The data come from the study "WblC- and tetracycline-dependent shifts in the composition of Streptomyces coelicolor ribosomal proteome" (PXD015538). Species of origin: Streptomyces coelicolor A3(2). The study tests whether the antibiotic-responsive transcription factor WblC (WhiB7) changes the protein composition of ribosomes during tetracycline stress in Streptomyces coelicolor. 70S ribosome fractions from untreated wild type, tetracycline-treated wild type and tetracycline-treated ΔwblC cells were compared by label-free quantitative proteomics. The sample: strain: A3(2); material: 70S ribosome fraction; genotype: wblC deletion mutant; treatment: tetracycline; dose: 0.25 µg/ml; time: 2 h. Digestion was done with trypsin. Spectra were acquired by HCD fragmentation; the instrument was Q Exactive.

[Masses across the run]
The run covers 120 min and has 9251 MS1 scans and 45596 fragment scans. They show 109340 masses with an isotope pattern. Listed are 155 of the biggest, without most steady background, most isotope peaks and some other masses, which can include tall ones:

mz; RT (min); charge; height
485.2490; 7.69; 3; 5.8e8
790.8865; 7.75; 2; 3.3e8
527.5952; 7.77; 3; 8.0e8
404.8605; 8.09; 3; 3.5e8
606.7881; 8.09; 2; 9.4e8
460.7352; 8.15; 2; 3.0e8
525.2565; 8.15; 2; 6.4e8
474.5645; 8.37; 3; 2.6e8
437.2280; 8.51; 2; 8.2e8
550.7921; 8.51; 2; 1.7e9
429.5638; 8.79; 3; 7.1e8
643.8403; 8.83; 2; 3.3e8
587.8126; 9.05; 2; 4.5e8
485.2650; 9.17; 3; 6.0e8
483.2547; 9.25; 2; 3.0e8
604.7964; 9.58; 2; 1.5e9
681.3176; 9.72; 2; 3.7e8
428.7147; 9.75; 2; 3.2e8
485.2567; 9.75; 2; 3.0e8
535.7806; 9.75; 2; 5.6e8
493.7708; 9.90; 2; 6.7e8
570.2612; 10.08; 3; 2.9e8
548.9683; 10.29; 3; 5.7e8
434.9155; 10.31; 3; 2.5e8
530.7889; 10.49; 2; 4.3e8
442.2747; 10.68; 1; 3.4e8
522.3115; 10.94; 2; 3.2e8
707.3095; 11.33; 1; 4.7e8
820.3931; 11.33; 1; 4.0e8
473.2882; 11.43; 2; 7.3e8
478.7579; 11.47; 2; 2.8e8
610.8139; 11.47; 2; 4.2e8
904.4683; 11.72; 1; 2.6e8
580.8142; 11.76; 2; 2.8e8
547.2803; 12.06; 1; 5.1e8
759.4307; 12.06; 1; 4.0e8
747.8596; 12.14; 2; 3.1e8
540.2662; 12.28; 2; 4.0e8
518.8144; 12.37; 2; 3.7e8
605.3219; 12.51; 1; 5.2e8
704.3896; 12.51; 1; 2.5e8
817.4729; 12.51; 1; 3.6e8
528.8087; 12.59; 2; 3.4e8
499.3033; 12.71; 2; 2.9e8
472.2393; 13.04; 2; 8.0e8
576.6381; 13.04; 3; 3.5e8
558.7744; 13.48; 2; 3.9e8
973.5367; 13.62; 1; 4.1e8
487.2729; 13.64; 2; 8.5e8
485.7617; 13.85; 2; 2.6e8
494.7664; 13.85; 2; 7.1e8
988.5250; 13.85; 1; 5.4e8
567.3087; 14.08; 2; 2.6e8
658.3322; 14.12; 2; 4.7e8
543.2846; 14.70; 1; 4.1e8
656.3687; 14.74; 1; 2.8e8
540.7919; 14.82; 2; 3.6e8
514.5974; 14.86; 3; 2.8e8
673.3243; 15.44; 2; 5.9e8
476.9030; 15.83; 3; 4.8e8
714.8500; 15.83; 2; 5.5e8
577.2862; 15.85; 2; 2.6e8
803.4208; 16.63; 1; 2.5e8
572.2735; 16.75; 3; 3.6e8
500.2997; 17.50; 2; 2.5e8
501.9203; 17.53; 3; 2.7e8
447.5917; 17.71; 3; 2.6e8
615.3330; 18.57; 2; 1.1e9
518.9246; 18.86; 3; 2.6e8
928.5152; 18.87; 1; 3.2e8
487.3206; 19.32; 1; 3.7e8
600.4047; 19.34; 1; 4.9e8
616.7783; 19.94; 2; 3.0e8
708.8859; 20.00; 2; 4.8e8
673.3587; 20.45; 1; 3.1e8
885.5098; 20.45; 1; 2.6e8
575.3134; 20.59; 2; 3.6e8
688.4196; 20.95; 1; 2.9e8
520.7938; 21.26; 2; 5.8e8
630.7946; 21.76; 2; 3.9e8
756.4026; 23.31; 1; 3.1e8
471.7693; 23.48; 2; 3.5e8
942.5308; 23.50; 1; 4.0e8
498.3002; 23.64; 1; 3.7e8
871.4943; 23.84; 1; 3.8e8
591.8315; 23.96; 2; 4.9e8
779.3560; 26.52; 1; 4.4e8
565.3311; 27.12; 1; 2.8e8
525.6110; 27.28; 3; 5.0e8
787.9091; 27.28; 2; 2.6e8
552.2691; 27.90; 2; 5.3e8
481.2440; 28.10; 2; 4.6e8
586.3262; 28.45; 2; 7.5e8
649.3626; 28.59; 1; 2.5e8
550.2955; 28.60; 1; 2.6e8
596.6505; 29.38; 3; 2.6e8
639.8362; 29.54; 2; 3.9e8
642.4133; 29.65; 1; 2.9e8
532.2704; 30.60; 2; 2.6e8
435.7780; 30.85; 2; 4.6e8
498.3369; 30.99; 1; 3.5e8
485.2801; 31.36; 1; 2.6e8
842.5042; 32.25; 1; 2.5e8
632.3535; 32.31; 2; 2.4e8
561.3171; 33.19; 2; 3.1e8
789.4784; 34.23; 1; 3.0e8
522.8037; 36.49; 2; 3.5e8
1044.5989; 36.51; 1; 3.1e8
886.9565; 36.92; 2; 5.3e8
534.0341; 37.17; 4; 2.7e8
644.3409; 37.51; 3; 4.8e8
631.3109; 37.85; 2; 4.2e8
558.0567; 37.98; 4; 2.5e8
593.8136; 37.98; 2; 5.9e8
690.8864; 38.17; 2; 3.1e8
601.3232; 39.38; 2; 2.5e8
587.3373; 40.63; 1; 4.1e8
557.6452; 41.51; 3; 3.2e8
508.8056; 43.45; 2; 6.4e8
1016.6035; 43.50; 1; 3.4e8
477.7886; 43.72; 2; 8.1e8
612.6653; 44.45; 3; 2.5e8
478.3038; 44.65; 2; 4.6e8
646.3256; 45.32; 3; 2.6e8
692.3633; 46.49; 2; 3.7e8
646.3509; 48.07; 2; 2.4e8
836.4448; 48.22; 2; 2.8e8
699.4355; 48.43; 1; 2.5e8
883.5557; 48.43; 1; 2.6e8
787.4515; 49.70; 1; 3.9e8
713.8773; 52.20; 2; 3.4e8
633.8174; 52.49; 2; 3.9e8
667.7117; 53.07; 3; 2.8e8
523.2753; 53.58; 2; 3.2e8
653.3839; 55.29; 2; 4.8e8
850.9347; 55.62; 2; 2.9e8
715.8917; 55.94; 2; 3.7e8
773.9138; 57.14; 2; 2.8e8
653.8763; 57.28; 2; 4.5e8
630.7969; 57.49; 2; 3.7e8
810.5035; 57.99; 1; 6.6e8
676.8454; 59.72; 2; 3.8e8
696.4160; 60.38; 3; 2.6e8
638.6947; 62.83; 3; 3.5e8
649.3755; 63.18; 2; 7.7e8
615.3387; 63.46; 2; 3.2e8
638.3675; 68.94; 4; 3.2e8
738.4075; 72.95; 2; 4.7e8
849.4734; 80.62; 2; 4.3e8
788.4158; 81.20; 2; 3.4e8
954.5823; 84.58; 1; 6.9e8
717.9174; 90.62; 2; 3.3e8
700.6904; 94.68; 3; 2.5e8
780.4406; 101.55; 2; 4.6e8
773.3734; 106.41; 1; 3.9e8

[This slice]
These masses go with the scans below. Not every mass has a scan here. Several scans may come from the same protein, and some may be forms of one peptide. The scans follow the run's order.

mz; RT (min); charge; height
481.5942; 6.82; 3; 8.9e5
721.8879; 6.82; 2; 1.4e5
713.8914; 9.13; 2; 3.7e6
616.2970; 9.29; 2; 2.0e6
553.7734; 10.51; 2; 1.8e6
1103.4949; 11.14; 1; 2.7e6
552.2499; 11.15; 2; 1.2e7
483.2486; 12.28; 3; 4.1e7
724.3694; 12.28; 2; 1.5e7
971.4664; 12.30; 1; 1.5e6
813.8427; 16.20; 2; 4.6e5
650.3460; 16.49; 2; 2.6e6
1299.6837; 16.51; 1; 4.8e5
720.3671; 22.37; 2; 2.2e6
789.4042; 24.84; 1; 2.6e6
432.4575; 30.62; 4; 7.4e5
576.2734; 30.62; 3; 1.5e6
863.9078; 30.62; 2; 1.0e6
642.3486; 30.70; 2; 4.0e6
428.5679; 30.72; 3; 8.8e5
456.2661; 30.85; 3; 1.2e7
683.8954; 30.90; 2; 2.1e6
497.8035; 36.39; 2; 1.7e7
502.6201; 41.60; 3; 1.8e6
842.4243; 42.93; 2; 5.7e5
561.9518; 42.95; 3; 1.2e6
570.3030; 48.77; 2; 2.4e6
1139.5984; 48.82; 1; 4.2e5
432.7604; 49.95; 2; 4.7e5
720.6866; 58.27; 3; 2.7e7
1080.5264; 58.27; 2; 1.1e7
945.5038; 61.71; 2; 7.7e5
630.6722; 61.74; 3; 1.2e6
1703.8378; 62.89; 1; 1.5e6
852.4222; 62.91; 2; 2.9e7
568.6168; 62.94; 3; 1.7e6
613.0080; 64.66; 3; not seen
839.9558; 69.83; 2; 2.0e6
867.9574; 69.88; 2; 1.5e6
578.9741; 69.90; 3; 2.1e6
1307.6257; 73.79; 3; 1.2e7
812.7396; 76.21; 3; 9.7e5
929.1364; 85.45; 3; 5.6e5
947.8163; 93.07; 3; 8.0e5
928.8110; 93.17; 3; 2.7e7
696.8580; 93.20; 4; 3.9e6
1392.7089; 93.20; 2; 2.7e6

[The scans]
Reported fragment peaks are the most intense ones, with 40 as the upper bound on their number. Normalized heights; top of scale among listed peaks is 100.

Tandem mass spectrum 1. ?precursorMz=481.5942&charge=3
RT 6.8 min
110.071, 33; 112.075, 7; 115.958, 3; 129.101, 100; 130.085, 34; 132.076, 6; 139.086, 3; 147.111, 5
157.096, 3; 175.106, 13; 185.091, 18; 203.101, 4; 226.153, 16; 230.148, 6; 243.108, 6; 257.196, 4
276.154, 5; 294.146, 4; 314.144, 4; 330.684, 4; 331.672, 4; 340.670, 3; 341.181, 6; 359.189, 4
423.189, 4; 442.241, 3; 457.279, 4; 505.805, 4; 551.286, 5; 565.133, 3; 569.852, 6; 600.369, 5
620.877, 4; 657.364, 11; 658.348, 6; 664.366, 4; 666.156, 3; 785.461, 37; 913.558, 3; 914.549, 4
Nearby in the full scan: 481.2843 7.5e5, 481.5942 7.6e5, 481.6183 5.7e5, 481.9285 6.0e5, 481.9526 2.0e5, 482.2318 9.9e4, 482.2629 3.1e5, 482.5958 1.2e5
Match: KNQAHTVIKEM[Oxidation]K (prob. 99%)
Source protein: Translation initiation factor IF-3 (infC, O88060)
Fragment ions: 110.071 immonium H, 129.101 y1-H2O, 130.085 y1-NH3, 147.111 y1, 230.148 y2-CH4SO, 294.146 y2, 314.144 internal NQA, 331.672 b6-H2O^2, 340.670 b6^2, 359.189 y3-CH4SO, 423.189 y3, 442.241 b4, 551.286 y4, 600.369 y5-CH4SO, 664.366 y5

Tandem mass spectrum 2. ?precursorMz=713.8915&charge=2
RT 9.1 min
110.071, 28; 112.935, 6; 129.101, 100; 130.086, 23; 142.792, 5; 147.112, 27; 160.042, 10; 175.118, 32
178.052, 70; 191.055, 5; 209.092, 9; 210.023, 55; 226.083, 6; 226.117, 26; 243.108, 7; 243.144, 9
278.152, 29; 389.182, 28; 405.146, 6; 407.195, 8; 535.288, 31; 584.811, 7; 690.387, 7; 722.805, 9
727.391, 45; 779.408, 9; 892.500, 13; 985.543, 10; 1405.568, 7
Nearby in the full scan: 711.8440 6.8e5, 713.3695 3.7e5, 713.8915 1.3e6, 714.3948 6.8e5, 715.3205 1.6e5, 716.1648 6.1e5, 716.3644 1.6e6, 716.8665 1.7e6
Compared with scan 1, this peptide measures about 15.99 Da lighter. Recurring here: scan 1's y1. Shifted by that mass: scan 1's y2 to 278.152, y3 to 407.195, y4 to 535.288.
Match: KNQAHTVIKEMK (prob. 99%)
Source protein: Translation initiation factor IF-3 (infC, O88060)
Fragment ions: 110.071 immonium H, 129.101 y1-H2O, 130.086 y1-NH3, 147.112 y1, 226.117 b2-NH3, 243.144 b2, 278.152 y2, 389.182 y3-H2O, 407.195 y3, 535.288 y4, 779.408 b7, 892.500 b8, 985.543 y8

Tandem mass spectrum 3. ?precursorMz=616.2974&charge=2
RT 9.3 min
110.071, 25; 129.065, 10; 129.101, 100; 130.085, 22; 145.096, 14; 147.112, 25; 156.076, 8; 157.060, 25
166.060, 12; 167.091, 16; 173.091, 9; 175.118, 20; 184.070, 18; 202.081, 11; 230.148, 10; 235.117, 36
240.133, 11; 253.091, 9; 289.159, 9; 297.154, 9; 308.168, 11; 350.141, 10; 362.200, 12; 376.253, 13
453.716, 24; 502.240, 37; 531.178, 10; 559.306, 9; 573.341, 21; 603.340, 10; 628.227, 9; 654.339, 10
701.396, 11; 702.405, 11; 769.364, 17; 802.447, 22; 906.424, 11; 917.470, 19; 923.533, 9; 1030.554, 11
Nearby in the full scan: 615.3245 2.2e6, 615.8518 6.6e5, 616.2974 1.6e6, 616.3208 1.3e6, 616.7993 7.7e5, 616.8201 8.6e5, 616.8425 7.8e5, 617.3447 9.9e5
Match: IDPHDYDTKK (prob. 99%)
Source protein: Translation initiation factor IF-3 (infC, O88060)
Fragment ions: 110.071 immonium H, 129.101 y1-H2O, 130.085 y1-NH3, 147.112 y1, 350.141 internal DPH, 376.253 y3, 453.716 y7^2, 502.240 y8^2, 531.178 internal HDYD, 628.227 internal PHDYD, 654.339 y5, 769.364 y6, 906.424 y7

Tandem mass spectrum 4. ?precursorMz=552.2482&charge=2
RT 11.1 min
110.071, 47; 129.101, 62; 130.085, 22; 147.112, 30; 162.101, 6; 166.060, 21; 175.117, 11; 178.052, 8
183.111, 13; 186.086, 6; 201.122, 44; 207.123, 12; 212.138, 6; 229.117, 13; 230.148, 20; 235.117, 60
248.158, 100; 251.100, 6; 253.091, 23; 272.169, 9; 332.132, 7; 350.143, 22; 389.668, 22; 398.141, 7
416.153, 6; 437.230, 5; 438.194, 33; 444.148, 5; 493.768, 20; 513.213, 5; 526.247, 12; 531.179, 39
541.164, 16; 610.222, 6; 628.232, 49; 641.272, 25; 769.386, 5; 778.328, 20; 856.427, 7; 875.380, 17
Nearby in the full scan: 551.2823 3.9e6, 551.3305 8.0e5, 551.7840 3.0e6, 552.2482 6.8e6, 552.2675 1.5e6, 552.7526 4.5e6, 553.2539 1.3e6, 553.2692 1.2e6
Compared with scan 3, the neutral mass is about 128.10 Da lighter. Recurring here: scan 3's y1. Shifted by that mass, divided by the ion's charge: scan 3's y3 to 248.158 (y2 here), y5 to 526.247 (y4 here), y6 to 641.272 (y5 here), y7 to 778.328 (y6 here), y7^2 to 389.668 (y6^2 here).
Match: IDPHDYDTK (prob. 99%)
Source protein: Translation initiation factor IF-3 (infC, O88060)
Fragment ions: 110.071 immonium H, 129.101 y1-H2O, 130.085 y1-NH3, 147.112 y1, 201.122 a2, 207.123 internal PH-CO, 229.117 b2, 230.148 y2-H2O, 235.117 internal PH, 248.158 y2, 253.091 internal HD, 350.143 internal DPH, 389.668 y6^2, 416.153 internal HDY, 438.194 y7^2, 526.247 y4, 531.179 internal HDYD, 628.232 internal PHDYD, 641.272 y5, 778.328 y6, 875.380 y7

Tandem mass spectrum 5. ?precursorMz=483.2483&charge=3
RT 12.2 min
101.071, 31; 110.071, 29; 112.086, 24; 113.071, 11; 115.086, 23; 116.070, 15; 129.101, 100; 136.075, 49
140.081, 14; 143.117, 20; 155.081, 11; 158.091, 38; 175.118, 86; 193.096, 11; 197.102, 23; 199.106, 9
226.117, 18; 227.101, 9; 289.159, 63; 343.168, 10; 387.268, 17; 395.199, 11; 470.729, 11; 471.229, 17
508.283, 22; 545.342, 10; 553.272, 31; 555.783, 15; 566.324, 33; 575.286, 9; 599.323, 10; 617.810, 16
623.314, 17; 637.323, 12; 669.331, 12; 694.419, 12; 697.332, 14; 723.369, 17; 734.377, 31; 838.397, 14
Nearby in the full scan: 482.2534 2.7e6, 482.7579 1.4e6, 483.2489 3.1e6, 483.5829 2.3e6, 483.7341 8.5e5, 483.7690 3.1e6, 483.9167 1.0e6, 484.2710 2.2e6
Match: GREQSRPELGYR (prob. 99%)
Source protein: Translation initiation factor IF-3 (infC, O88060)
Fragment ions: 101.071 immonium Q, 112.086 immonium R-NH3, 136.075 immonium Y, 158.091 y1-NH3, 175.118 y1, 197.102 b2-NH3, 343.168 b3, 395.199 y3, 470.729 b8^2, 471.229 b4, 508.283 y4, 555.783 b10^2, 617.810 y10^2, 637.323 y5, 697.332 b6-NH3, 734.377 y6

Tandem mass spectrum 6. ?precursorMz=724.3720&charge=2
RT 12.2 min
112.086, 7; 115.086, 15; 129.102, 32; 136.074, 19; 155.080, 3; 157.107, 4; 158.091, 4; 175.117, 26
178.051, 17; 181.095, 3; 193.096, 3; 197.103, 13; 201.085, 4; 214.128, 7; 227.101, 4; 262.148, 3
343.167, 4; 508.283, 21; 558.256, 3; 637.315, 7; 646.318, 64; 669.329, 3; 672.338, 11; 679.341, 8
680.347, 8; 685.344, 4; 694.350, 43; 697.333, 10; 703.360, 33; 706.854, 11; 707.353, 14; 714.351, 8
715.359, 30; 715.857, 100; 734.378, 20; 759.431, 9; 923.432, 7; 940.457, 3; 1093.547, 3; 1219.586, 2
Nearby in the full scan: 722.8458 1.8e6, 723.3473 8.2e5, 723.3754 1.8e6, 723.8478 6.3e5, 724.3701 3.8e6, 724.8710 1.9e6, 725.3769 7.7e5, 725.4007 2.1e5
Same neutral mass as scan 5, in a different charge state and at about the same time. Recurring here: that scan's b3, y1, y4 and y6.
Match: GREQSRPELGYR (prob. 99%)
Source protein: Translation initiation factor IF-3 (infC, O88060)
Fragment ions: 112.086 immonium R-NH3, 136.074 immonium Y, 157.107 y1-H2O, 158.091 y1-NH3, 175.117 y1, 197.103 b2-NH3, 214.128 b2, 227.101 internal PE, 343.167 b3, 508.283 y4, 558.256 b5, 637.315 b11^2, 697.333 b6-NH3, 714.351 b6, 715.359 precursor-H2O^2, 715.857 precursor-NH3^2, 734.378 y6, 923.432 b8-NH3, 940.457 b8

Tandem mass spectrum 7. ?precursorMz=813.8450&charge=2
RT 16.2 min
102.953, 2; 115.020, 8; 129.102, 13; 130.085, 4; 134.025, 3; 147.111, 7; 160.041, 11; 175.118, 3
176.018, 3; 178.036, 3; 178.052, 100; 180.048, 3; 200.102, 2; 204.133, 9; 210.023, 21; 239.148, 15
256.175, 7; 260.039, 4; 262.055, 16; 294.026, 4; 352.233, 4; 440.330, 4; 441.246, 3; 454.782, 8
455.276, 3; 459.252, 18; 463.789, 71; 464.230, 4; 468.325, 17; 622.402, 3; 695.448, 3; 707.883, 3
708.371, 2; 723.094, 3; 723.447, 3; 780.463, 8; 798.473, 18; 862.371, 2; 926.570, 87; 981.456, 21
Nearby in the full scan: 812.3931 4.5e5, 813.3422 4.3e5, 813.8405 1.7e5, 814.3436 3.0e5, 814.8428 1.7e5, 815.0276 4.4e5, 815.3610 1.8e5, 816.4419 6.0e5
Match: no peptide assigned

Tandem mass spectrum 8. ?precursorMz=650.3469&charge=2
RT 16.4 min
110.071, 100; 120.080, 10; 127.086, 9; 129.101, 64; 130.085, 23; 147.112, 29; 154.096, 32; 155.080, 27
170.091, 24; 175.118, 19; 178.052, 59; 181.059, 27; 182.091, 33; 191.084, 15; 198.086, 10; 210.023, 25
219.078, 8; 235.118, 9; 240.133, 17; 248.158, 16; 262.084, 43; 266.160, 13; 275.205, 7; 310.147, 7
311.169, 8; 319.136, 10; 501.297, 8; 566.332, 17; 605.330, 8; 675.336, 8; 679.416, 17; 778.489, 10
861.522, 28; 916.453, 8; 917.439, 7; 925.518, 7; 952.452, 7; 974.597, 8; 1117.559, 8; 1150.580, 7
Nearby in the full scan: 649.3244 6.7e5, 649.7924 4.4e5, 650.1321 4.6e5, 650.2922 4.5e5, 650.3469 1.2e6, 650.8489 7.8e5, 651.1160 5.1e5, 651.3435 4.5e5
Match: NM[Oxidation]IM[Oxidation]VLGPHKK (prob. 99%)
Source protein: Translation initiation factor IF-3 (infC, O88060)
Fragment ions: 110.071 immonium H, 129.101 y1-H2O, 130.085 y1-NH3, 147.112 y1, 198.086 b2-CH4SO, 262.084 b2, 275.205 y2, 311.169 b3-CH4SO, 566.332 y5, 679.416 y6, 778.489 y7, 861.522 y8-CH4SO, 925.518 y8

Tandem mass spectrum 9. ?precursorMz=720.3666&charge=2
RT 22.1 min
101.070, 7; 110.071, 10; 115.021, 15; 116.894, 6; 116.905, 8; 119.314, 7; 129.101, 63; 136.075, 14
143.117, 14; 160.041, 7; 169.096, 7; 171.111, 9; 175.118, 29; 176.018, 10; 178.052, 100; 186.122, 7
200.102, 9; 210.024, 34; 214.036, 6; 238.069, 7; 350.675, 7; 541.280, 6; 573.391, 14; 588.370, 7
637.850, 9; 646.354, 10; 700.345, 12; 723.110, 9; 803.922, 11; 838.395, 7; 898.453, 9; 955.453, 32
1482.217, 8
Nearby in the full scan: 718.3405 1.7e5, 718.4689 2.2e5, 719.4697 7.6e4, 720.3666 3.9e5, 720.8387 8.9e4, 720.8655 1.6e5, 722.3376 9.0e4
Match: GLEGKGPTPPAEMR (prob. 90%)
Source protein: tRNA/rRNA methyltransferase (SCO4236, Q9L0Q5)
Fragment ions: 143.117 a2, 171.111 b2, 175.118 y1, 700.345 y6, 898.453 y8, 955.453 y9

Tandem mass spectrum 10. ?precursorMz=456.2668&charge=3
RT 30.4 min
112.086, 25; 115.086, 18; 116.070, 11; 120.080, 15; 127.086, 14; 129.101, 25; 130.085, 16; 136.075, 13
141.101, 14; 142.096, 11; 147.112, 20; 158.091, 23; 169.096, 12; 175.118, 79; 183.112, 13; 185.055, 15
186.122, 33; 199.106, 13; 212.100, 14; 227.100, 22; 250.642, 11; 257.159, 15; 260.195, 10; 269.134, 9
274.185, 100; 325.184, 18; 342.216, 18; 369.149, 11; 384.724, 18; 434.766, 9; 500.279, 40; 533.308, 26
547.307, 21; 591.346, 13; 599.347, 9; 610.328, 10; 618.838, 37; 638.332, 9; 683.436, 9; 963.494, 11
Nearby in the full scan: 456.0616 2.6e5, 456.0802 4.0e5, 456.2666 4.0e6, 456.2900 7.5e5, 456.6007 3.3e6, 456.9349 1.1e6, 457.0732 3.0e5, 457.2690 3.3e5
Match: INDRIRVPEVR (prob. 99%)
Source protein: Translation initiation factor IF-3 (infC, O88060)
Fragment ions: 112.086 immonium R-NH3, 158.091 y1-NH3, 175.118 y1, 199.106 internal PE-CO, 227.100 internal PE, 250.642 y4^2, 257.159 y2-NH3, 274.185 y2, 342.216 y8^3, 384.724 b6^2, 434.766 y7^2, 500.279 y4, 547.307 b9^2, 599.347 y5, 618.838 y10-NH3^2

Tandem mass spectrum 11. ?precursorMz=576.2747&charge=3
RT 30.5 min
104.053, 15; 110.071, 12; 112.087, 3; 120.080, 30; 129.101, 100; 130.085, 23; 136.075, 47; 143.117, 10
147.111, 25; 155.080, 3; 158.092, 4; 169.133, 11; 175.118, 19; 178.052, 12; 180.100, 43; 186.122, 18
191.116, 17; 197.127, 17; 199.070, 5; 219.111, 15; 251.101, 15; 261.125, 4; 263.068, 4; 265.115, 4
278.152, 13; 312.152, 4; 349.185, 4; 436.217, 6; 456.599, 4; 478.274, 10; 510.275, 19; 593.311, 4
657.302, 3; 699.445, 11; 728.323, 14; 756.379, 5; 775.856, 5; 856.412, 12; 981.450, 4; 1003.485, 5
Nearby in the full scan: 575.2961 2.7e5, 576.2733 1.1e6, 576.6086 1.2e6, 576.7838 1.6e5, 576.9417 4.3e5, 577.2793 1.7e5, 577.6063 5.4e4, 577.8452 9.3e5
Match: LM[Oxidation]DYGKFKYESAMK (prob. 99%)
Source protein: Translation initiation factor IF-3 (infC, O88060)
Fragment ions: 104.053 immonium M, 120.080 immonium F, 129.101 y1-H2O, 130.085 y1-NH3, 136.075 immonium Y, 147.111 y1, 197.127 b2-CH4SO, 261.125 b2, 278.152 y2, 312.152 b3-CH4SO, 349.185 y3, 436.217 y4, 728.323 y6, 856.412 y7, 1003.485 y8

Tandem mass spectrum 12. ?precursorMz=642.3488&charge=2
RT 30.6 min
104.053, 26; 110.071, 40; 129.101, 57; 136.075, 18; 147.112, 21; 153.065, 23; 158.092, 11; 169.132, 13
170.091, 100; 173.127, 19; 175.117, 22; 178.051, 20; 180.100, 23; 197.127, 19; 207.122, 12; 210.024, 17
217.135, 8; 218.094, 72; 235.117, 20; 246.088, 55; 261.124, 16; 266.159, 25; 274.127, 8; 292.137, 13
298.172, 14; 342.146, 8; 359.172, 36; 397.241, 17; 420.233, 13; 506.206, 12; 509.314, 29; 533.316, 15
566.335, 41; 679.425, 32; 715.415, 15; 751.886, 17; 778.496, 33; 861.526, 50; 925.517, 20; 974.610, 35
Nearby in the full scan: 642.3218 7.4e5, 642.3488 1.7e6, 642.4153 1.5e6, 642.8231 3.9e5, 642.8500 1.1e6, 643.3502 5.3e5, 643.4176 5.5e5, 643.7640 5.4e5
Compared with scan 8, this peptide measures about 16.00 Da lighter. The peaks in common include that scan's y1, y5, y6, y7 and y8. Moved by the same mass: scan 8's b2 to 246.088.
Match: NMIM[Oxidation]VLGPHKK (prob. 99%)
Source protein: Translation initiation factor IF-3 (infC, O88060)
Fragment ions: 104.053 immonium M, 110.071 immonium H, 129.101 y1-H2O, 147.112 y1, 207.122 internal PH-CO, 218.094 a2, 235.117 internal PH, 246.088 b2, 261.124 internal IM[Oxidation], 266.159 internal HK, 292.137 internal GPH, 342.146 b3-NH3, 359.172 b3, 420.233 internal GPHK, 506.206 b4, 509.314 y4, 566.335 y5, 679.425 y6, 778.496 y7, 861.526 y8-CH4SO, 925.517 y8, 974.610 y9-CH4SO

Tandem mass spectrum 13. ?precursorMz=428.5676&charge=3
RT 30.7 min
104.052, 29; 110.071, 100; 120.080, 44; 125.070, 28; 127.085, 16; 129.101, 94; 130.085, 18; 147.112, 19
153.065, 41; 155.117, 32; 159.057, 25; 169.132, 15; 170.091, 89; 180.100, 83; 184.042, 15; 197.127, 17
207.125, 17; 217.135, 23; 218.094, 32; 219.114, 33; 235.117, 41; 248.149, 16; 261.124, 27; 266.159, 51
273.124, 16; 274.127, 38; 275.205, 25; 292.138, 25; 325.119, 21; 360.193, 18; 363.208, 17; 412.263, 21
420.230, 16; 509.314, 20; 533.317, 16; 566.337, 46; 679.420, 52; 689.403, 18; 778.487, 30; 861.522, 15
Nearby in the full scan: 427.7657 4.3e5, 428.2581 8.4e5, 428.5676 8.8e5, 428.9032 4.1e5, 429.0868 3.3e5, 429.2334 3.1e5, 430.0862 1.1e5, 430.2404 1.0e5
The same neutral mass as scan 12, in a different charge state and at about the same time. The peaks in common include scan 12's y1, y4, y5, y6 and y7.
Match: NMIM[Oxidation]VLGPHKK (prob. 80%); or NM[Oxidation]IMVLGPHKK (prob. 20%)
These differ only in where the modification sits.
Source protein: Translation initiation factor IF-3 (infC, O88060)
Fragment ions, assuming the first: 104.052 immonium M, 110.071 immonium H, 129.101 y1-H2O, 130.085 y1-NH3, 147.112 y1, 218.094 a2, 275.205 y2, 292.138 internal GPH, 360.193 internal IM[Oxidation]V, 363.208 internal PHK, 412.263 y3, 420.230 internal GPHK, 509.314 y4, 566.337 y5, 679.420 y6, 778.487 y7, 861.522 y8-CH4SO

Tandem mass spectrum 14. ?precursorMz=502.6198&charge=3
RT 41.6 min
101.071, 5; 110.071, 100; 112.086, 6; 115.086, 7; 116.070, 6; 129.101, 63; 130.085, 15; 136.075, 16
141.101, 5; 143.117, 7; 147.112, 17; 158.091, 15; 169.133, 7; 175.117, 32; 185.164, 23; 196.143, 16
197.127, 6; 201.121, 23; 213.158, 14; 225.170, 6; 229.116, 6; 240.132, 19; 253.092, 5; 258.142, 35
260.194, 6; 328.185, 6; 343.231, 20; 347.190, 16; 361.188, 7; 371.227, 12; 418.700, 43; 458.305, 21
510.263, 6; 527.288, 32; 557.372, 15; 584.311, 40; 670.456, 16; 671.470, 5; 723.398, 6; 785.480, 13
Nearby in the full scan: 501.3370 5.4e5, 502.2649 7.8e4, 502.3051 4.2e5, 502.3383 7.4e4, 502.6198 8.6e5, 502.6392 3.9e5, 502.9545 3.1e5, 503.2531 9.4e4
Match: RLAADGHDLVLVAR (prob. 99%)
Source protein: Dehydrogenase (SCO4764, O86803)
Fragment ions: 110.071 immonium H, 112.086 immonium R-NH3, 158.091 y1-NH3, 175.117 y1, 185.164 internal LV-CO, 201.121 internal DL-CO, 213.158 internal LV, 229.116 internal DL, 253.092 internal HD, 328.185 internal DLV, 361.188 b7^2, 418.700 b8^2, 458.305 y4, 510.263 b5-NH3, 527.288 b5, 557.372 y5, 584.311 b6, 670.456 y6, 785.480 y7

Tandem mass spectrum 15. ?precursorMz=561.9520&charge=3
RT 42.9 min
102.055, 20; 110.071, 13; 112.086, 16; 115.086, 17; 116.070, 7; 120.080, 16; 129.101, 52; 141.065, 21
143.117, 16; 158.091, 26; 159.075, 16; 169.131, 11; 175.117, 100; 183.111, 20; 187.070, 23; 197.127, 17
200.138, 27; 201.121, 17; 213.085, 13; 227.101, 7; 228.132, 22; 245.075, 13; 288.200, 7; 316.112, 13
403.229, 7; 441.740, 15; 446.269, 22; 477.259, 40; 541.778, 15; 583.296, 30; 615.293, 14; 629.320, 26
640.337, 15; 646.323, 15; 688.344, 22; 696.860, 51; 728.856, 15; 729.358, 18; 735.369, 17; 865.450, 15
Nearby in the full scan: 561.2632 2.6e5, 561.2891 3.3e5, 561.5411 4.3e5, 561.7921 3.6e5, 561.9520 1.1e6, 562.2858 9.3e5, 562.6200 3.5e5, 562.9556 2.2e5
Match: GGINLM[Oxidation]EAPRPELDR (prob. 99%)
Source protein: tRNA/rRNA methyltransferase (SCO4236, Q9L0Q5)
Fragment ions: 102.055 immonium E, 112.086 immonium R-NH3, 158.091 y1-NH3, 175.117 y1, 200.138 a3, 228.132 b3, 403.229 y3, 441.740 y7^2, 477.259 y8^2, 541.778 y9^2, 583.296 y10-CH4SO^2, 615.293 y10^2, 629.320 y5, 696.860 y12-CH4SO^2, 728.856 y12^2, 729.358 y12^2 13C, 865.450 y7-NH3

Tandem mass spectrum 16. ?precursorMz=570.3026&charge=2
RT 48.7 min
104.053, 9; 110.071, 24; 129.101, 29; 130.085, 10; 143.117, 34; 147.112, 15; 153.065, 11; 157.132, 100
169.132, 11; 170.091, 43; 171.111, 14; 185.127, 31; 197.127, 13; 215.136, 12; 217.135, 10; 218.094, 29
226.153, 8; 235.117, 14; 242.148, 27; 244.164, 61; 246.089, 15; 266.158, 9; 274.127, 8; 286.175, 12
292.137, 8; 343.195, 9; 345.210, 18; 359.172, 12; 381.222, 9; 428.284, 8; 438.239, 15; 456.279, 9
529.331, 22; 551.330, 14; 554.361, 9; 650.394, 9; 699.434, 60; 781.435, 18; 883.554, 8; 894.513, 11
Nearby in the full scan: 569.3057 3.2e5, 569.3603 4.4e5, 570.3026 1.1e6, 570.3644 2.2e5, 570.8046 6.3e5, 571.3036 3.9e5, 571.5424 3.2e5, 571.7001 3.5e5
Relative to scan 12, this peptide measures about 144.09 Da lighter. Recurring here: scan 12's b2, b3 and y1. Shifted by that mass: that scan's y8 to 781.435 (y7 here).
Match: NMIMVLGPHK (prob. 98%)
Source protein: Translation initiation factor IF-3 (infC, O88060)
Fragment ions: 104.053 immonium M, 110.071 immonium H, 129.101 y1-H2O, 130.085 y1-NH3, 147.112 y1, 218.094 a2, 246.089 b2, 266.158 y2-H2O, 292.137 internal GPH, 359.172 b3, 381.222 y3, 438.239 y4, 551.330 y5, 650.394 y6, 781.435 y7, 894.513 y8

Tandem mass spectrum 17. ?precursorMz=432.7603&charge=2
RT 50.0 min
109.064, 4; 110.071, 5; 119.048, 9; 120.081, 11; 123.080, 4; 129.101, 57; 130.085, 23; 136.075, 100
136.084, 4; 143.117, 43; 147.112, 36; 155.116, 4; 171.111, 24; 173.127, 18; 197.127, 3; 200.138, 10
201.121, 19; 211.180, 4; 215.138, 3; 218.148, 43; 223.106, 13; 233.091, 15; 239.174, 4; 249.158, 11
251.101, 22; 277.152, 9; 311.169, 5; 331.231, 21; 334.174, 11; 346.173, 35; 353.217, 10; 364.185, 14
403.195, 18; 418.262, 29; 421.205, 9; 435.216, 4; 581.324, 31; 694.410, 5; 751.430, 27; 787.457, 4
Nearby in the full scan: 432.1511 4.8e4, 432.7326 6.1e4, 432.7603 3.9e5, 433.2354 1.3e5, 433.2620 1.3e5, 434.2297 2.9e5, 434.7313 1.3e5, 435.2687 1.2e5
Match: LGIYSLAK (prob. 99%)
Source protein: Cytochrome bc1 complex cytochrome b subunit (qcrB, Q9X806)
Fragment ions: 129.101 y1-H2O, 130.085 y1-NH3, 136.075 immonium Y, 143.117 a2, 147.112 y1, 171.111 b2, 200.138 y2-H2O, 201.121 y2-NH3, 218.148 y2, 223.106 internal YS-CO, 233.091 internal YS-H2O, 249.158 internal IY-CO, 251.101 internal YS, 277.152 internal IY, 331.231 y3, 334.174 internal GIY, 346.173 internal IYS-H2O, 364.185 internal IYS, 418.262 y4, 421.205 internal GIYS, 581.324 y5, 694.410 y6, 751.430 y7

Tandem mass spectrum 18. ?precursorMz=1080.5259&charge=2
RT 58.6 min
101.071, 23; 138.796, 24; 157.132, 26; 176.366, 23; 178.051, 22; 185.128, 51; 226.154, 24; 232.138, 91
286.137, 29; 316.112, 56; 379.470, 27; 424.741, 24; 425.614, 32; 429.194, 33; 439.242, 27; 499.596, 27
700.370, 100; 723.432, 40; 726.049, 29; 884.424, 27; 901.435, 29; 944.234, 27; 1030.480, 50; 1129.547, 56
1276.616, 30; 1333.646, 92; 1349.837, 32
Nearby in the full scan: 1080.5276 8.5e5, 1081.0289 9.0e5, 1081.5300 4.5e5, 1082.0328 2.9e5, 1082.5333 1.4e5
Match: LAEDVADLGFVESNPKQDGR (prob. 90%)
Source protein: Translation initiation factor IF-3 (infC, O88060)
Fragment ions: 101.071 immonium Q, 157.132 a2, 185.128 b2, 226.154 internal PK, 232.138 y2, 286.137 internal DVA, 316.112 internal AED, 429.194 b4, 700.370 y6, 884.424 b9, 901.435 y8, 1030.480 y9, 1129.547 y10, 1276.616 y11, 1333.646 y12

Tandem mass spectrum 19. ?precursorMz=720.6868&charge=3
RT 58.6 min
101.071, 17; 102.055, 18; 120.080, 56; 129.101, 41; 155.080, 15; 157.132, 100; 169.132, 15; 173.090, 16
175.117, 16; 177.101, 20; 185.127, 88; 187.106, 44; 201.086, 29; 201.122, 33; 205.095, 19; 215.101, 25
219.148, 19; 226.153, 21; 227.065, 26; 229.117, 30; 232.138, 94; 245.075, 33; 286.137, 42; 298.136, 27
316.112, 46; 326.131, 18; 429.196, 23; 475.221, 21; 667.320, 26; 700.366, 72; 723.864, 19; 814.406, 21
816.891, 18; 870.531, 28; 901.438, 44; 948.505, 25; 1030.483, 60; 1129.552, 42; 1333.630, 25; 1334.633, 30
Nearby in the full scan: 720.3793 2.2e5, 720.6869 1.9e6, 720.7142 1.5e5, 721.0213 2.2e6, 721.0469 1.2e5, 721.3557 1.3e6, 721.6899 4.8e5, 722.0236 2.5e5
Same neutral mass as scan 18, at another charge and at about the same time. The peaks in common include that scan's b2, b4, y2, y6, y8, y9, y10 and y12.
Match: LAEDVADLGFVESNPKQDGR (prob. 99%)
Source protein: Translation initiation factor IF-3 (infC, O88060)
Fragment ions: 101.071 immonium Q, 102.055 immonium E, 120.080 immonium F, 157.132 a2, 173.090 internal AE-CO, 175.117 y1, 177.101 internal GF-CO, 185.127 b2, 187.106 internal DV-CO, 201.086 internal AE, 201.122 internal DL-CO, 205.095 internal GF, 215.101 internal DV, 226.153 internal PK, 227.065 internal ED-H2O, 229.117 internal DL, 232.138 y2, 245.075 internal ED, 286.137 internal DVA, 316.112 internal AED, 429.196 b4, 475.221 y4, 667.320 y12^2, 700.366 y6, 723.864 y13^2, 814.406 y7, 816.891 y15^2, 901.438 y8, 1030.483 y9, 1129.552 y10, 1333.630 y12, 1334.633 y12 13C

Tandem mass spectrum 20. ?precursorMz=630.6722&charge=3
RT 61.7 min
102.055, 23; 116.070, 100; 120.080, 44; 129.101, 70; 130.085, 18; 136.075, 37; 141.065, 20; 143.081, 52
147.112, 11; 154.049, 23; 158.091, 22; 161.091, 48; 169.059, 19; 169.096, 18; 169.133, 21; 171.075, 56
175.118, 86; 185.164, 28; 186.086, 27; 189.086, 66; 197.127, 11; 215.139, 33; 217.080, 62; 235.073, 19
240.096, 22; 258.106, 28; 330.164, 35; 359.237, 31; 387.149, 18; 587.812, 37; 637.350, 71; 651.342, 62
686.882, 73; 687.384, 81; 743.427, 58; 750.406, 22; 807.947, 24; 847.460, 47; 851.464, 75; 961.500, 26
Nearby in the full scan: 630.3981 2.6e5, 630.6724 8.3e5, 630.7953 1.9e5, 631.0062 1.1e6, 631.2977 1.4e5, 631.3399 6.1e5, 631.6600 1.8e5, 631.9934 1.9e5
Match: STSELVVGRNPVYEALR (prob. 99%)
Source protein: tRNA/rRNA methyltransferase (SCO4236, Q9L0Q5)
Fragment ions: 102.055 immonium E, 136.075 immonium Y, 158.091 y1-NH3, 161.091 a2, 169.133 internal PV-CO, 171.075 b2-H2O, 175.118 y1, 189.086 b2, 197.127 internal PV, 217.080 internal SE, 258.106 b3-H2O, 330.164 internal SEL, 359.237 y3, 387.149 b4-H2O, 587.812 y10^2, 637.350 y11^2, 651.342 y5, 686.882 y12^2, 687.384 y12^2 13C, 743.427 y13^2, 750.406 y6, 807.947 y14^2, 847.460 y7, 851.464 y15^2, 961.500 y8

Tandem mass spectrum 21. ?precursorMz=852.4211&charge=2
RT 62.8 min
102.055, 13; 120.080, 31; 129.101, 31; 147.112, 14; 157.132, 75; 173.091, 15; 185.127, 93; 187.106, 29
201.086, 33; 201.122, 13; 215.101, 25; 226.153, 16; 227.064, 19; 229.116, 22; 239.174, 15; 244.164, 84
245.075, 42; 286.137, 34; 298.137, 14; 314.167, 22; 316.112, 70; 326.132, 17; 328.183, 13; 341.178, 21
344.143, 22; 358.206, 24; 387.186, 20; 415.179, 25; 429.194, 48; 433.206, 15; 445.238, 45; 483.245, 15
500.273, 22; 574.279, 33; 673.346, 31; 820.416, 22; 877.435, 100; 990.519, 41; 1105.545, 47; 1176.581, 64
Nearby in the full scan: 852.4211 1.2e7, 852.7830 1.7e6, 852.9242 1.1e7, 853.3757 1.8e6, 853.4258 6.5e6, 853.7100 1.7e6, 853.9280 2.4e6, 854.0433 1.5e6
Against scan 18, this peptide measures about 456.21 Da lighter. Shared peaks include scan 18's b2 and b4. Moved by the same mass: that scan's y6 to 244.164 (y2 here), y9 to 574.279 (y5 here), y10 to 673.346 (y6 here), y11 to 820.416 (y7 here), y12 to 877.435 (y8 here).
Match: LAEDVADLGFVESNPK (prob. 99%)
Source protein: Translation initiation factor IF-3 (infC, O88060)
Fragment ions: 102.055 immonium E, 120.080 immonium F, 129.101 y1-H2O, 147.112 y1, 157.132 a2, 173.091 internal AE-CO, 185.127 b2, 187.106 internal DV-CO, 201.086 internal AE, 201.122 internal DL-CO, 215.101 internal DV, 226.153 y2-H2O, 227.064 internal ED-H2O, 229.116 internal DL, 244.164 y2, 245.075 internal ED, 286.137 internal DVA, 314.167 b3, 316.112 internal AED, 326.132 internal EDV-H2O, 341.178 y3-NH3, 344.143 internal EDV, 358.206 y3, 415.179 internal AEDV, 429.194 b4, 433.206 internal DLGF, 445.238 y4, 574.279 y5, 673.346 y6, 820.416 y7, 877.435 y8, 990.519 y9, 1105.545 y10, 1176.581 y11

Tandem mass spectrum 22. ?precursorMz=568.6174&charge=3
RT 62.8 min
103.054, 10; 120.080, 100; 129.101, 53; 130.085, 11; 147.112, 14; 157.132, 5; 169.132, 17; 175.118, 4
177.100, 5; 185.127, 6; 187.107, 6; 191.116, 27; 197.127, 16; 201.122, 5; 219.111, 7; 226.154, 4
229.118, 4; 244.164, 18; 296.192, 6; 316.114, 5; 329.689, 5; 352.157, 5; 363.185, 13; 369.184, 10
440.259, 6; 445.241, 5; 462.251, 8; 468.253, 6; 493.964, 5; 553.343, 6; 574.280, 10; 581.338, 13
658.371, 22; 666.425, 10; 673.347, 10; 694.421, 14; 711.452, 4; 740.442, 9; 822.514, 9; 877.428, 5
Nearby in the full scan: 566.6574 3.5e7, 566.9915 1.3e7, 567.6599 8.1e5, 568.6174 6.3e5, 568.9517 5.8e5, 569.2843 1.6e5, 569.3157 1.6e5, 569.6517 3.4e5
The same neutral mass as scan 21, in a different charge state and at about the same time. Shared peaks include scan 21's b2, y1, y2, y4, y5, y6 and y8.
Match: LAEDVADLGFVESNPK (prob. 90%)
Source protein: Translation initiation factor IF-3 (infC, O88060)
Fragment ions: 120.080 immonium F, 129.101 y1-H2O, 130.085 y1-NH3, 147.112 y1, 157.132 a2, 185.127 b2, 226.154 y2-H2O, 244.164 y2, 316.114 internal AED, 445.241 y4, 574.280 y5, 673.347 y6, 877.428 y8

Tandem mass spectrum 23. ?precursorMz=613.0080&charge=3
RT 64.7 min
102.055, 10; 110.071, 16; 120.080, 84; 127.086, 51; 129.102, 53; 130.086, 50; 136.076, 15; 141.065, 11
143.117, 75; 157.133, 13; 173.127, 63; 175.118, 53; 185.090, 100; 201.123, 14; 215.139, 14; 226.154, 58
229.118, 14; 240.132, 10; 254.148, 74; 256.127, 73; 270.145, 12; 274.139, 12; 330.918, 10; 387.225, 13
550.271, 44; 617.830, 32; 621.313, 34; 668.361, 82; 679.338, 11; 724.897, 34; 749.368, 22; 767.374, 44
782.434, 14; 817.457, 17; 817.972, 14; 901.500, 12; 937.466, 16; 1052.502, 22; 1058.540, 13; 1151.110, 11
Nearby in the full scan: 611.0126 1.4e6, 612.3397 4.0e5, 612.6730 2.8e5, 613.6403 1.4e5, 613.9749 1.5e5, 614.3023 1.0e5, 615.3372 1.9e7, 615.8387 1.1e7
Match: TTALITGSTAGLGAAFARR picked at isotope +2 (prob. 90%)
Source protein: Dehydrogenase (SCO4764, O86803)
Fragment ions: 120.080 immonium F, 175.118 y1, 185.090 b2-H2O, 256.127 b3-H2O, 274.139 b3, 387.225 b4, 617.830 y13^2, 668.361 y14^2, 724.897 y15^2, 901.500 y9-NH3

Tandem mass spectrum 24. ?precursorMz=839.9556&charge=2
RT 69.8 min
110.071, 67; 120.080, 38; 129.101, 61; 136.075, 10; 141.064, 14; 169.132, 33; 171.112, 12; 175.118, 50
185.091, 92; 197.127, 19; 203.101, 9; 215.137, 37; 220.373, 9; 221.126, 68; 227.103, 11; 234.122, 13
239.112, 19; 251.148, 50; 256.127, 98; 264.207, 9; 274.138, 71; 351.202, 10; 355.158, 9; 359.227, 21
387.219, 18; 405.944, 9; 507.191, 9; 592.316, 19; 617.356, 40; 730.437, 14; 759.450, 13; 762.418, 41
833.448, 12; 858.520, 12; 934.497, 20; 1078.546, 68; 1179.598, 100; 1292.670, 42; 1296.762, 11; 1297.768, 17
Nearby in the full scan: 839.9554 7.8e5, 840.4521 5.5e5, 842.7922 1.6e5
Match: TTALITGSTAGLGAAFAR (prob. 99%)
Source protein: Dehydrogenase (SCO4764, O86803)
Fragment ions: 120.080 immonium F, 171.112 internal GL, 175.118 y1, 185.091 b2-H2O, 197.127 internal IT-H2O, 203.101 b2, 215.137 internal IT, 256.127 b3-H2O, 274.138 b3, 359.227 a4, 387.219 b4, 592.316 y6, 762.418 y8, 833.448 y9, 934.497 y10, 1078.546 y12, 1179.598 y13, 1292.670 y14

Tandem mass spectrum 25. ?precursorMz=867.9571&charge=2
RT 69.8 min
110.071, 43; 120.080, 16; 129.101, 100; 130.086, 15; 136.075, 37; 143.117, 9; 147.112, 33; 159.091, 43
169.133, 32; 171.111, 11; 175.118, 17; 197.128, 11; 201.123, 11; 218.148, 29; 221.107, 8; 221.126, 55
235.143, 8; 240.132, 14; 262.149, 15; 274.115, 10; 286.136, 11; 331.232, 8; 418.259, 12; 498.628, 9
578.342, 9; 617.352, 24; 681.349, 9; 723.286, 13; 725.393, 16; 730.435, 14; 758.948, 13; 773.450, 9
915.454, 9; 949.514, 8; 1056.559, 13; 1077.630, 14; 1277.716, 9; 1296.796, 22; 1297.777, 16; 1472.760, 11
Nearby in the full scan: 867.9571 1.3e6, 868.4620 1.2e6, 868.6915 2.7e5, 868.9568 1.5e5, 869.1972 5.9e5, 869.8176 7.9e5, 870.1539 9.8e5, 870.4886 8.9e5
Relative to scan 17, the neutral mass is about 870.39 Da heavier. The peaks in common include that scan's y1, y2, y3 and y4.
Match: VADWADGRLGIYSLAK (prob. 90%)
Source protein: Cytochrome bc1 complex cytochrome b subunit (qcrB, Q9X806)
Fragment ions: 129.101 y1-H2O, 130.086 y1-NH3, 136.075 immonium Y, 143.117 a2, 147.112 y1, 159.091 immonium W, 171.111 b2, 201.123 y2-NH3, 218.148 y2, 286.136 b3, 331.232 y3, 418.259 y4, 725.393 y13^2, 1077.630 y10

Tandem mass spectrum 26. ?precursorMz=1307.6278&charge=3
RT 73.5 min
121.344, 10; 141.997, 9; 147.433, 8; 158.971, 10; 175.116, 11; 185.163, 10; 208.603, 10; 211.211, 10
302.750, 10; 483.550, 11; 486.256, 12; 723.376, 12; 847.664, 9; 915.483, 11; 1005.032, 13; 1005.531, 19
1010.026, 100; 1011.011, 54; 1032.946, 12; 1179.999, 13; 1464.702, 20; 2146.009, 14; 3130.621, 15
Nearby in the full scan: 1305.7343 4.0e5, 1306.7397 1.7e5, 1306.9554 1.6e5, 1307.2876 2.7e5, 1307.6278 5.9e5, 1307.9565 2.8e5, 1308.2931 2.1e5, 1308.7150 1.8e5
Match: no peptide assigned

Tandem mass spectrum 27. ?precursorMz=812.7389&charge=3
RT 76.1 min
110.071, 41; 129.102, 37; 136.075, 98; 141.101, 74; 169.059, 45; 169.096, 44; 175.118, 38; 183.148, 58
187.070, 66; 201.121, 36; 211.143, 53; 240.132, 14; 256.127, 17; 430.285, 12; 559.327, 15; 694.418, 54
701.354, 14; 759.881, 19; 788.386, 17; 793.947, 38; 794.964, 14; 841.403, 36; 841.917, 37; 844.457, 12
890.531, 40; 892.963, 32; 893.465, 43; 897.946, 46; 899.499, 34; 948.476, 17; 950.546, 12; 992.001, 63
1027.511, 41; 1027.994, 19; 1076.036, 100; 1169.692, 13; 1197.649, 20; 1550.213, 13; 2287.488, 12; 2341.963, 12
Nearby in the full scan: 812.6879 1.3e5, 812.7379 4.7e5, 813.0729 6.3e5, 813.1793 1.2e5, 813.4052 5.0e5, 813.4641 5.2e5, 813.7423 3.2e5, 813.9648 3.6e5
Match: EGVPASTLYVQQFIDNDERVR (prob. 99%)
Source protein: tRNA/rRNA methyltransferase (SCO4236, Q9L0Q5)
Fragment ions: 136.075 immonium Y, 141.101 internal PA-CO, 169.059 b2-H2O, 169.096 internal PA, 175.118 y1, 187.070 b2, 256.127 internal PAS, 430.285 y3, 559.327 y4, 759.881 y12^2, 788.386 y6, 841.403 y13^2, 897.946 y14^2, 948.476 y15^2, 1027.511 y17^2, 1076.036 y18^2

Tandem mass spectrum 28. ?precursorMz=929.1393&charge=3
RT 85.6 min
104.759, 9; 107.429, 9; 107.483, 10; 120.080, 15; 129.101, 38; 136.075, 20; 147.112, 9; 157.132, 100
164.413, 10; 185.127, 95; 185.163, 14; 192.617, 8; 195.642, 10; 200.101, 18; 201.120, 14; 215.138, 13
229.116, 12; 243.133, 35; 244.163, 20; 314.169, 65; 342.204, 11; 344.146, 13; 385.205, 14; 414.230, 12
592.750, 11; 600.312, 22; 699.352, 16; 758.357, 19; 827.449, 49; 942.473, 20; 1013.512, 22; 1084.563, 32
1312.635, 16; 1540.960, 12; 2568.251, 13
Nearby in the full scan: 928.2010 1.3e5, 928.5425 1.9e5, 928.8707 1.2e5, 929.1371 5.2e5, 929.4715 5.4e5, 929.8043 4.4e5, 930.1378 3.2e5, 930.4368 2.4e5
Match: ALELAQEYDLDLVEVAAN[Deamidated]ARPPVC[Carbamidomethyl]K (prob. 90%)
Source protein: Translation initiation factor IF-3 (infC, O88060)
Fragment ions: 129.101 y1-H2O, 136.075 immonium Y, 147.112 y1, 157.132 a2, 185.127 b2, 200.101 internal AQ, 201.120 internal DL-CO, 215.138 internal LE-CO, 229.116 internal DL, 243.133 internal LE, 314.169 b3, 344.146 internal DLD, 414.230 y7^2, 600.312 y5, 827.449 y7, 942.473 y8, 1013.512 y9

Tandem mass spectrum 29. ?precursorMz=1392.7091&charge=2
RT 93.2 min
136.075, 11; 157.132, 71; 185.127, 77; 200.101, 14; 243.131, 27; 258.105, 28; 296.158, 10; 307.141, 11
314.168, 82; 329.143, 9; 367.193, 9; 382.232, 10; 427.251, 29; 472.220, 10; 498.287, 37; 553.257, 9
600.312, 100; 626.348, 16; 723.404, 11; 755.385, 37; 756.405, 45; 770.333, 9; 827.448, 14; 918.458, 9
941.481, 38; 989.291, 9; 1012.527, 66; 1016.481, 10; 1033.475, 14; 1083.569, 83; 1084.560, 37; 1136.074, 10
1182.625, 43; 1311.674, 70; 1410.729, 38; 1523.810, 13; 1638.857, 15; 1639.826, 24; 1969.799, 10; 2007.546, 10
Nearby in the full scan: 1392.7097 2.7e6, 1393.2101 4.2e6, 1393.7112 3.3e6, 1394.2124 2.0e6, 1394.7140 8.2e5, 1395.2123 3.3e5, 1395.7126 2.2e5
Against scan 28, the neutral mass is about 0.99 Da lighter. The peaks in common include that scan's b2, b3, y5 and y7. Moved by the same mass: scan 28's y8 to 941.481, y9 to 1012.527.
Match: ALELAQEYDLDLVEVAANARPPVC[Carbamidomethyl]K (prob. 99%)
Source protein: Translation initiation factor IF-3 (infC, O88060)
Fragment ions: 136.075 immonium Y, 157.132 a2, 185.127 b2, 200.101 internal AQ, 243.131 internal LE, 258.105 internal QE, 296.158 b3-H2O, 307.141 y2, 314.168 b3, 329.143 internal AQE, 427.251 b4, 498.287 b5, 600.312 y5, 626.348 b6, 755.385 b7, 756.405 y6, 827.448 y7, 918.458 b8, 941.481 y8, 1012.527 y9, 1033.475 b9, 1083.569 y10, 1182.625 y11, 1311.674 y12, 1410.729 y13, 1523.810 y14, 1638.857 y15

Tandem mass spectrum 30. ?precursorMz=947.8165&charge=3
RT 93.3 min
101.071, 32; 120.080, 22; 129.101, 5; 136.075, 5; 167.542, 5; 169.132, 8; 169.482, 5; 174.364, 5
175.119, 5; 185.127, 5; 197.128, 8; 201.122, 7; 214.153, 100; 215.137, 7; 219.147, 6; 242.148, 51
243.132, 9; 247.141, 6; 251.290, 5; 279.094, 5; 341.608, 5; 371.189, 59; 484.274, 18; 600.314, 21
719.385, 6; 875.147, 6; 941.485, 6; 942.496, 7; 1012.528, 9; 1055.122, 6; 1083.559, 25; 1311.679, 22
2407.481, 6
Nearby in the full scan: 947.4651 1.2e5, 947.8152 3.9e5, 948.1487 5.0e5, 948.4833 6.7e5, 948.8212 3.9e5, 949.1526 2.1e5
Match: [Carbamidomethyl]-ALELAQEYDLDLVEVAANARPPVC[Carbamidomethyl]K (prob. 40%); or none of these (prob. 60%)
Source protein: Translation initiation factor IF-3 (infC, O88060), if the peptide is right
Fragment ions: 101.071 a1, 129.101 y1-H2O, 136.075 immonium Y, 169.132 internal PV-CO, 185.127 internal LA, 197.128 internal PV, 214.153 a2, 215.137 internal LE-CO, 242.148 b2, 243.132 internal LE, 279.094 internal YD, 371.189 b3, 484.274 b4, 600.314 y5, 941.485 y8, 942.496 y8 13C, 1012.528 y9, 1083.559 y10, 1311.679 y12

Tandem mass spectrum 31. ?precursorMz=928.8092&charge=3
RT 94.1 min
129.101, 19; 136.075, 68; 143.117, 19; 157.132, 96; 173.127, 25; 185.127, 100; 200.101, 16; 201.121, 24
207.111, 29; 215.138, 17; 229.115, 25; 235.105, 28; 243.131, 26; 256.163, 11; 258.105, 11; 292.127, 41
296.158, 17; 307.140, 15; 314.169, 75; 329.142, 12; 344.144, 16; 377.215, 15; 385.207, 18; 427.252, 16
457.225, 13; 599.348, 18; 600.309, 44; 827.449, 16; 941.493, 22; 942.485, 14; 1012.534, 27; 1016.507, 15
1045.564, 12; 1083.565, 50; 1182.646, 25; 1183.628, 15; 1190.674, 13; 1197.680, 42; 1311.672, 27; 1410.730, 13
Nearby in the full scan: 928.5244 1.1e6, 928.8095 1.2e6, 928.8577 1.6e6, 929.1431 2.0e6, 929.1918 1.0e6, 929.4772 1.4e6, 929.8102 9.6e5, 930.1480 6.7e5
The same neutral mass as scan 29, in a different charge state. Recurring here: scan 29's y5, y7, y8, y9, y10, y11, y12 and y13.
Match: ALELAQEYDLDLVEVAANARPPVC[Carbamidomethyl]K (prob. 99%)
Source protein: Translation initiation factor IF-3 (infC, O88060)
Fragment ions: 129.101 y1-H2O, 136.075 immonium Y, 157.132 a2, 185.127 b2, 200.101 internal AQ, 201.121 internal DL-CO, 215.138 internal LE-CO, 229.115 internal DL, 243.131 internal LE, 258.105 internal QE, 296.158 b3-H2O, 307.140 y2, 314.169 b3, 329.142 internal AQE, 344.144 internal DLD, 427.252 b4, 457.225 internal DLDL, 600.309 y5, 827.449 y7, 941.493 y8, 1012.534 y9, 1083.565 y10, 1182.646 y11, 1311.672 y12, 1410.730 y13

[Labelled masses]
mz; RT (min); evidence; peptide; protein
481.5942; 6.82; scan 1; KNQAHTVIKEM[Oxidation]K; infC
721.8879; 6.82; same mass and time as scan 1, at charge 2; KNQAHTVIKEM[Oxidation]K; infC
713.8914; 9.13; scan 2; KNQAHTVIKEMK; infC
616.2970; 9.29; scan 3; IDPHDYDTKK; infC
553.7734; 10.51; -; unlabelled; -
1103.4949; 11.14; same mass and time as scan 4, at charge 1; IDPHDYDTK; infC
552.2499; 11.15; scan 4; IDPHDYDTK; infC
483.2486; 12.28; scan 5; GREQSRPELGYR; infC
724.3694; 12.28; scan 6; GREQSRPELGYR; infC
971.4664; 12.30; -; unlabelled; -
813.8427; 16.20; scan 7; unlabelled; -
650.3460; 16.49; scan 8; NM[Oxidation]IM[Oxidation]VLGPHKK; infC
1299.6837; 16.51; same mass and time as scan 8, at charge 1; NM[Oxidation]IM[Oxidation]VLGPHKK; infC
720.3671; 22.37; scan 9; GLEGKGPTPPAEMR; tRNA/rRNA methyltransferase (Q9L0Q5)
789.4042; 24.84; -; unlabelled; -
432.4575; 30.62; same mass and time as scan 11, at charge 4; LM[Oxidation]DYGKFKYESAMK; infC
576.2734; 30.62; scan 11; LM[Oxidation]DYGKFKYESAMK; infC
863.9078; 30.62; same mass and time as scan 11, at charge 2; LM[Oxidation]DYGKFKYESAMK; infC
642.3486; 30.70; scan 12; NMIM[Oxidation]VLGPHKK; infC
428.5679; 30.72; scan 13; NMIM[Oxidation]VLGPHKK (site uncertain); infC
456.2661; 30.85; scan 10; INDRIRVPEVR; infC
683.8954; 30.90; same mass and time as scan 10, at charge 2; INDRIRVPEVR; infC
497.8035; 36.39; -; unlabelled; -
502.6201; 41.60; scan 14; RLAADGHDLVLVAR; Dehydrogenase (O86803)
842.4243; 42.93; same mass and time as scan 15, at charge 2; GGINLM[Oxidation]EAPRPELDR; tRNA/rRNA methyltransferase (Q9L0Q5)
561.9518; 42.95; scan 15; GGINLM[Oxidation]EAPRPELDR; tRNA/rRNA methyltransferase (Q9L0Q5)
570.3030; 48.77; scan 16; NMIMVLGPHK; infC
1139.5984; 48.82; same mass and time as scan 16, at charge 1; NMIMVLGPHK; infC
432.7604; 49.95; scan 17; LGIYSLAK; qcrB
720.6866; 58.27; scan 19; LAEDVADLGFVESNPKQDGR; infC
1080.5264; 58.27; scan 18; LAEDVADLGFVESNPKQDGR; infC
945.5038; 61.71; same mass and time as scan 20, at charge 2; STSELVVGRNPVYEALR; tRNA/rRNA methyltransferase (Q9L0Q5)
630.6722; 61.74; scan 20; STSELVVGRNPVYEALR; tRNA/rRNA methyltransferase (Q9L0Q5)
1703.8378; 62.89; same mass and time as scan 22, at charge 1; LAEDVADLGFVESNPK; infC
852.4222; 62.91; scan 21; LAEDVADLGFVESNPK; infC
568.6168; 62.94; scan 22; LAEDVADLGFVESNPK; infC
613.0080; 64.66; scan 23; TTALITGSTAGLGAAFARR picked at isotope +2; Dehydrogenase (O86803)
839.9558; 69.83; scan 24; TTALITGSTAGLGAAFAR; Dehydrogenase (O86803)
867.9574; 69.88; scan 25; VADWADGRLGIYSLAK; qcrB
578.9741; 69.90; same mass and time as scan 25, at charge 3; VADWADGRLGIYSLAK; qcrB
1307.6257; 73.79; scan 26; unlabelled; -
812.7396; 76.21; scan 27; EGVPASTLYVQQFIDNDERVR; tRNA/rRNA methyltransferase (Q9L0Q5)
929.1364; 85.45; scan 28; ALELAQEYDLDLVEVAAN[Deamidated]ARPPVC[Carbamidomethyl]K; infC
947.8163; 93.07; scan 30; [Carbamidomethyl]-ALELAQEYDLDLVEVAANARPPVC[Carbamidomethyl]K (only a guess); infC, if the peptide is right
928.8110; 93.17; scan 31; ALELAQEYDLDLVEVAANARPPVC[Carbamidomethyl]K; infC
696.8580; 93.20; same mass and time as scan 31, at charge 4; ALELAQEYDLDLVEVAANARPPVC[Carbamidomethyl]K; infC
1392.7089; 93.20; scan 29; ALELAQEYDLDLVEVAANARPPVC[Carbamidomethyl]K; infC

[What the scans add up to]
- Scans 1, 2, 3, 4, 5, 6, 8, 10, 11, 12, 13, 16, 18, 19, 21, 22, 28, 29 and 31: 11 peptides of Translation initiation factor IF-3 (infC, O88060). These scans cover residues 7-17, 34-72, 78-89, 94-103, 124-135 and 140-170 of its 217 residues. Scan 30 may belong here too.
- Scans 9, 15, 20 and 27: 4 peptides of tRNA/rRNA methyltransferase (SCO4236, Q9L0Q5). These scans cover residues 25-38, 68-105 and 115-129 of its 314 residues.
- Scans 14, 23 and 24: 3 peptides of Dehydrogenase (SCO4764, O86803). These scans cover residues 2-33 of its 257 residues.
- Scans 17 and 25: 2 peptides of Cytochrome bc1 complex cytochrome b subunit (qcrB, Q9X806). These scans cover residues 21-36 of its 545 residues.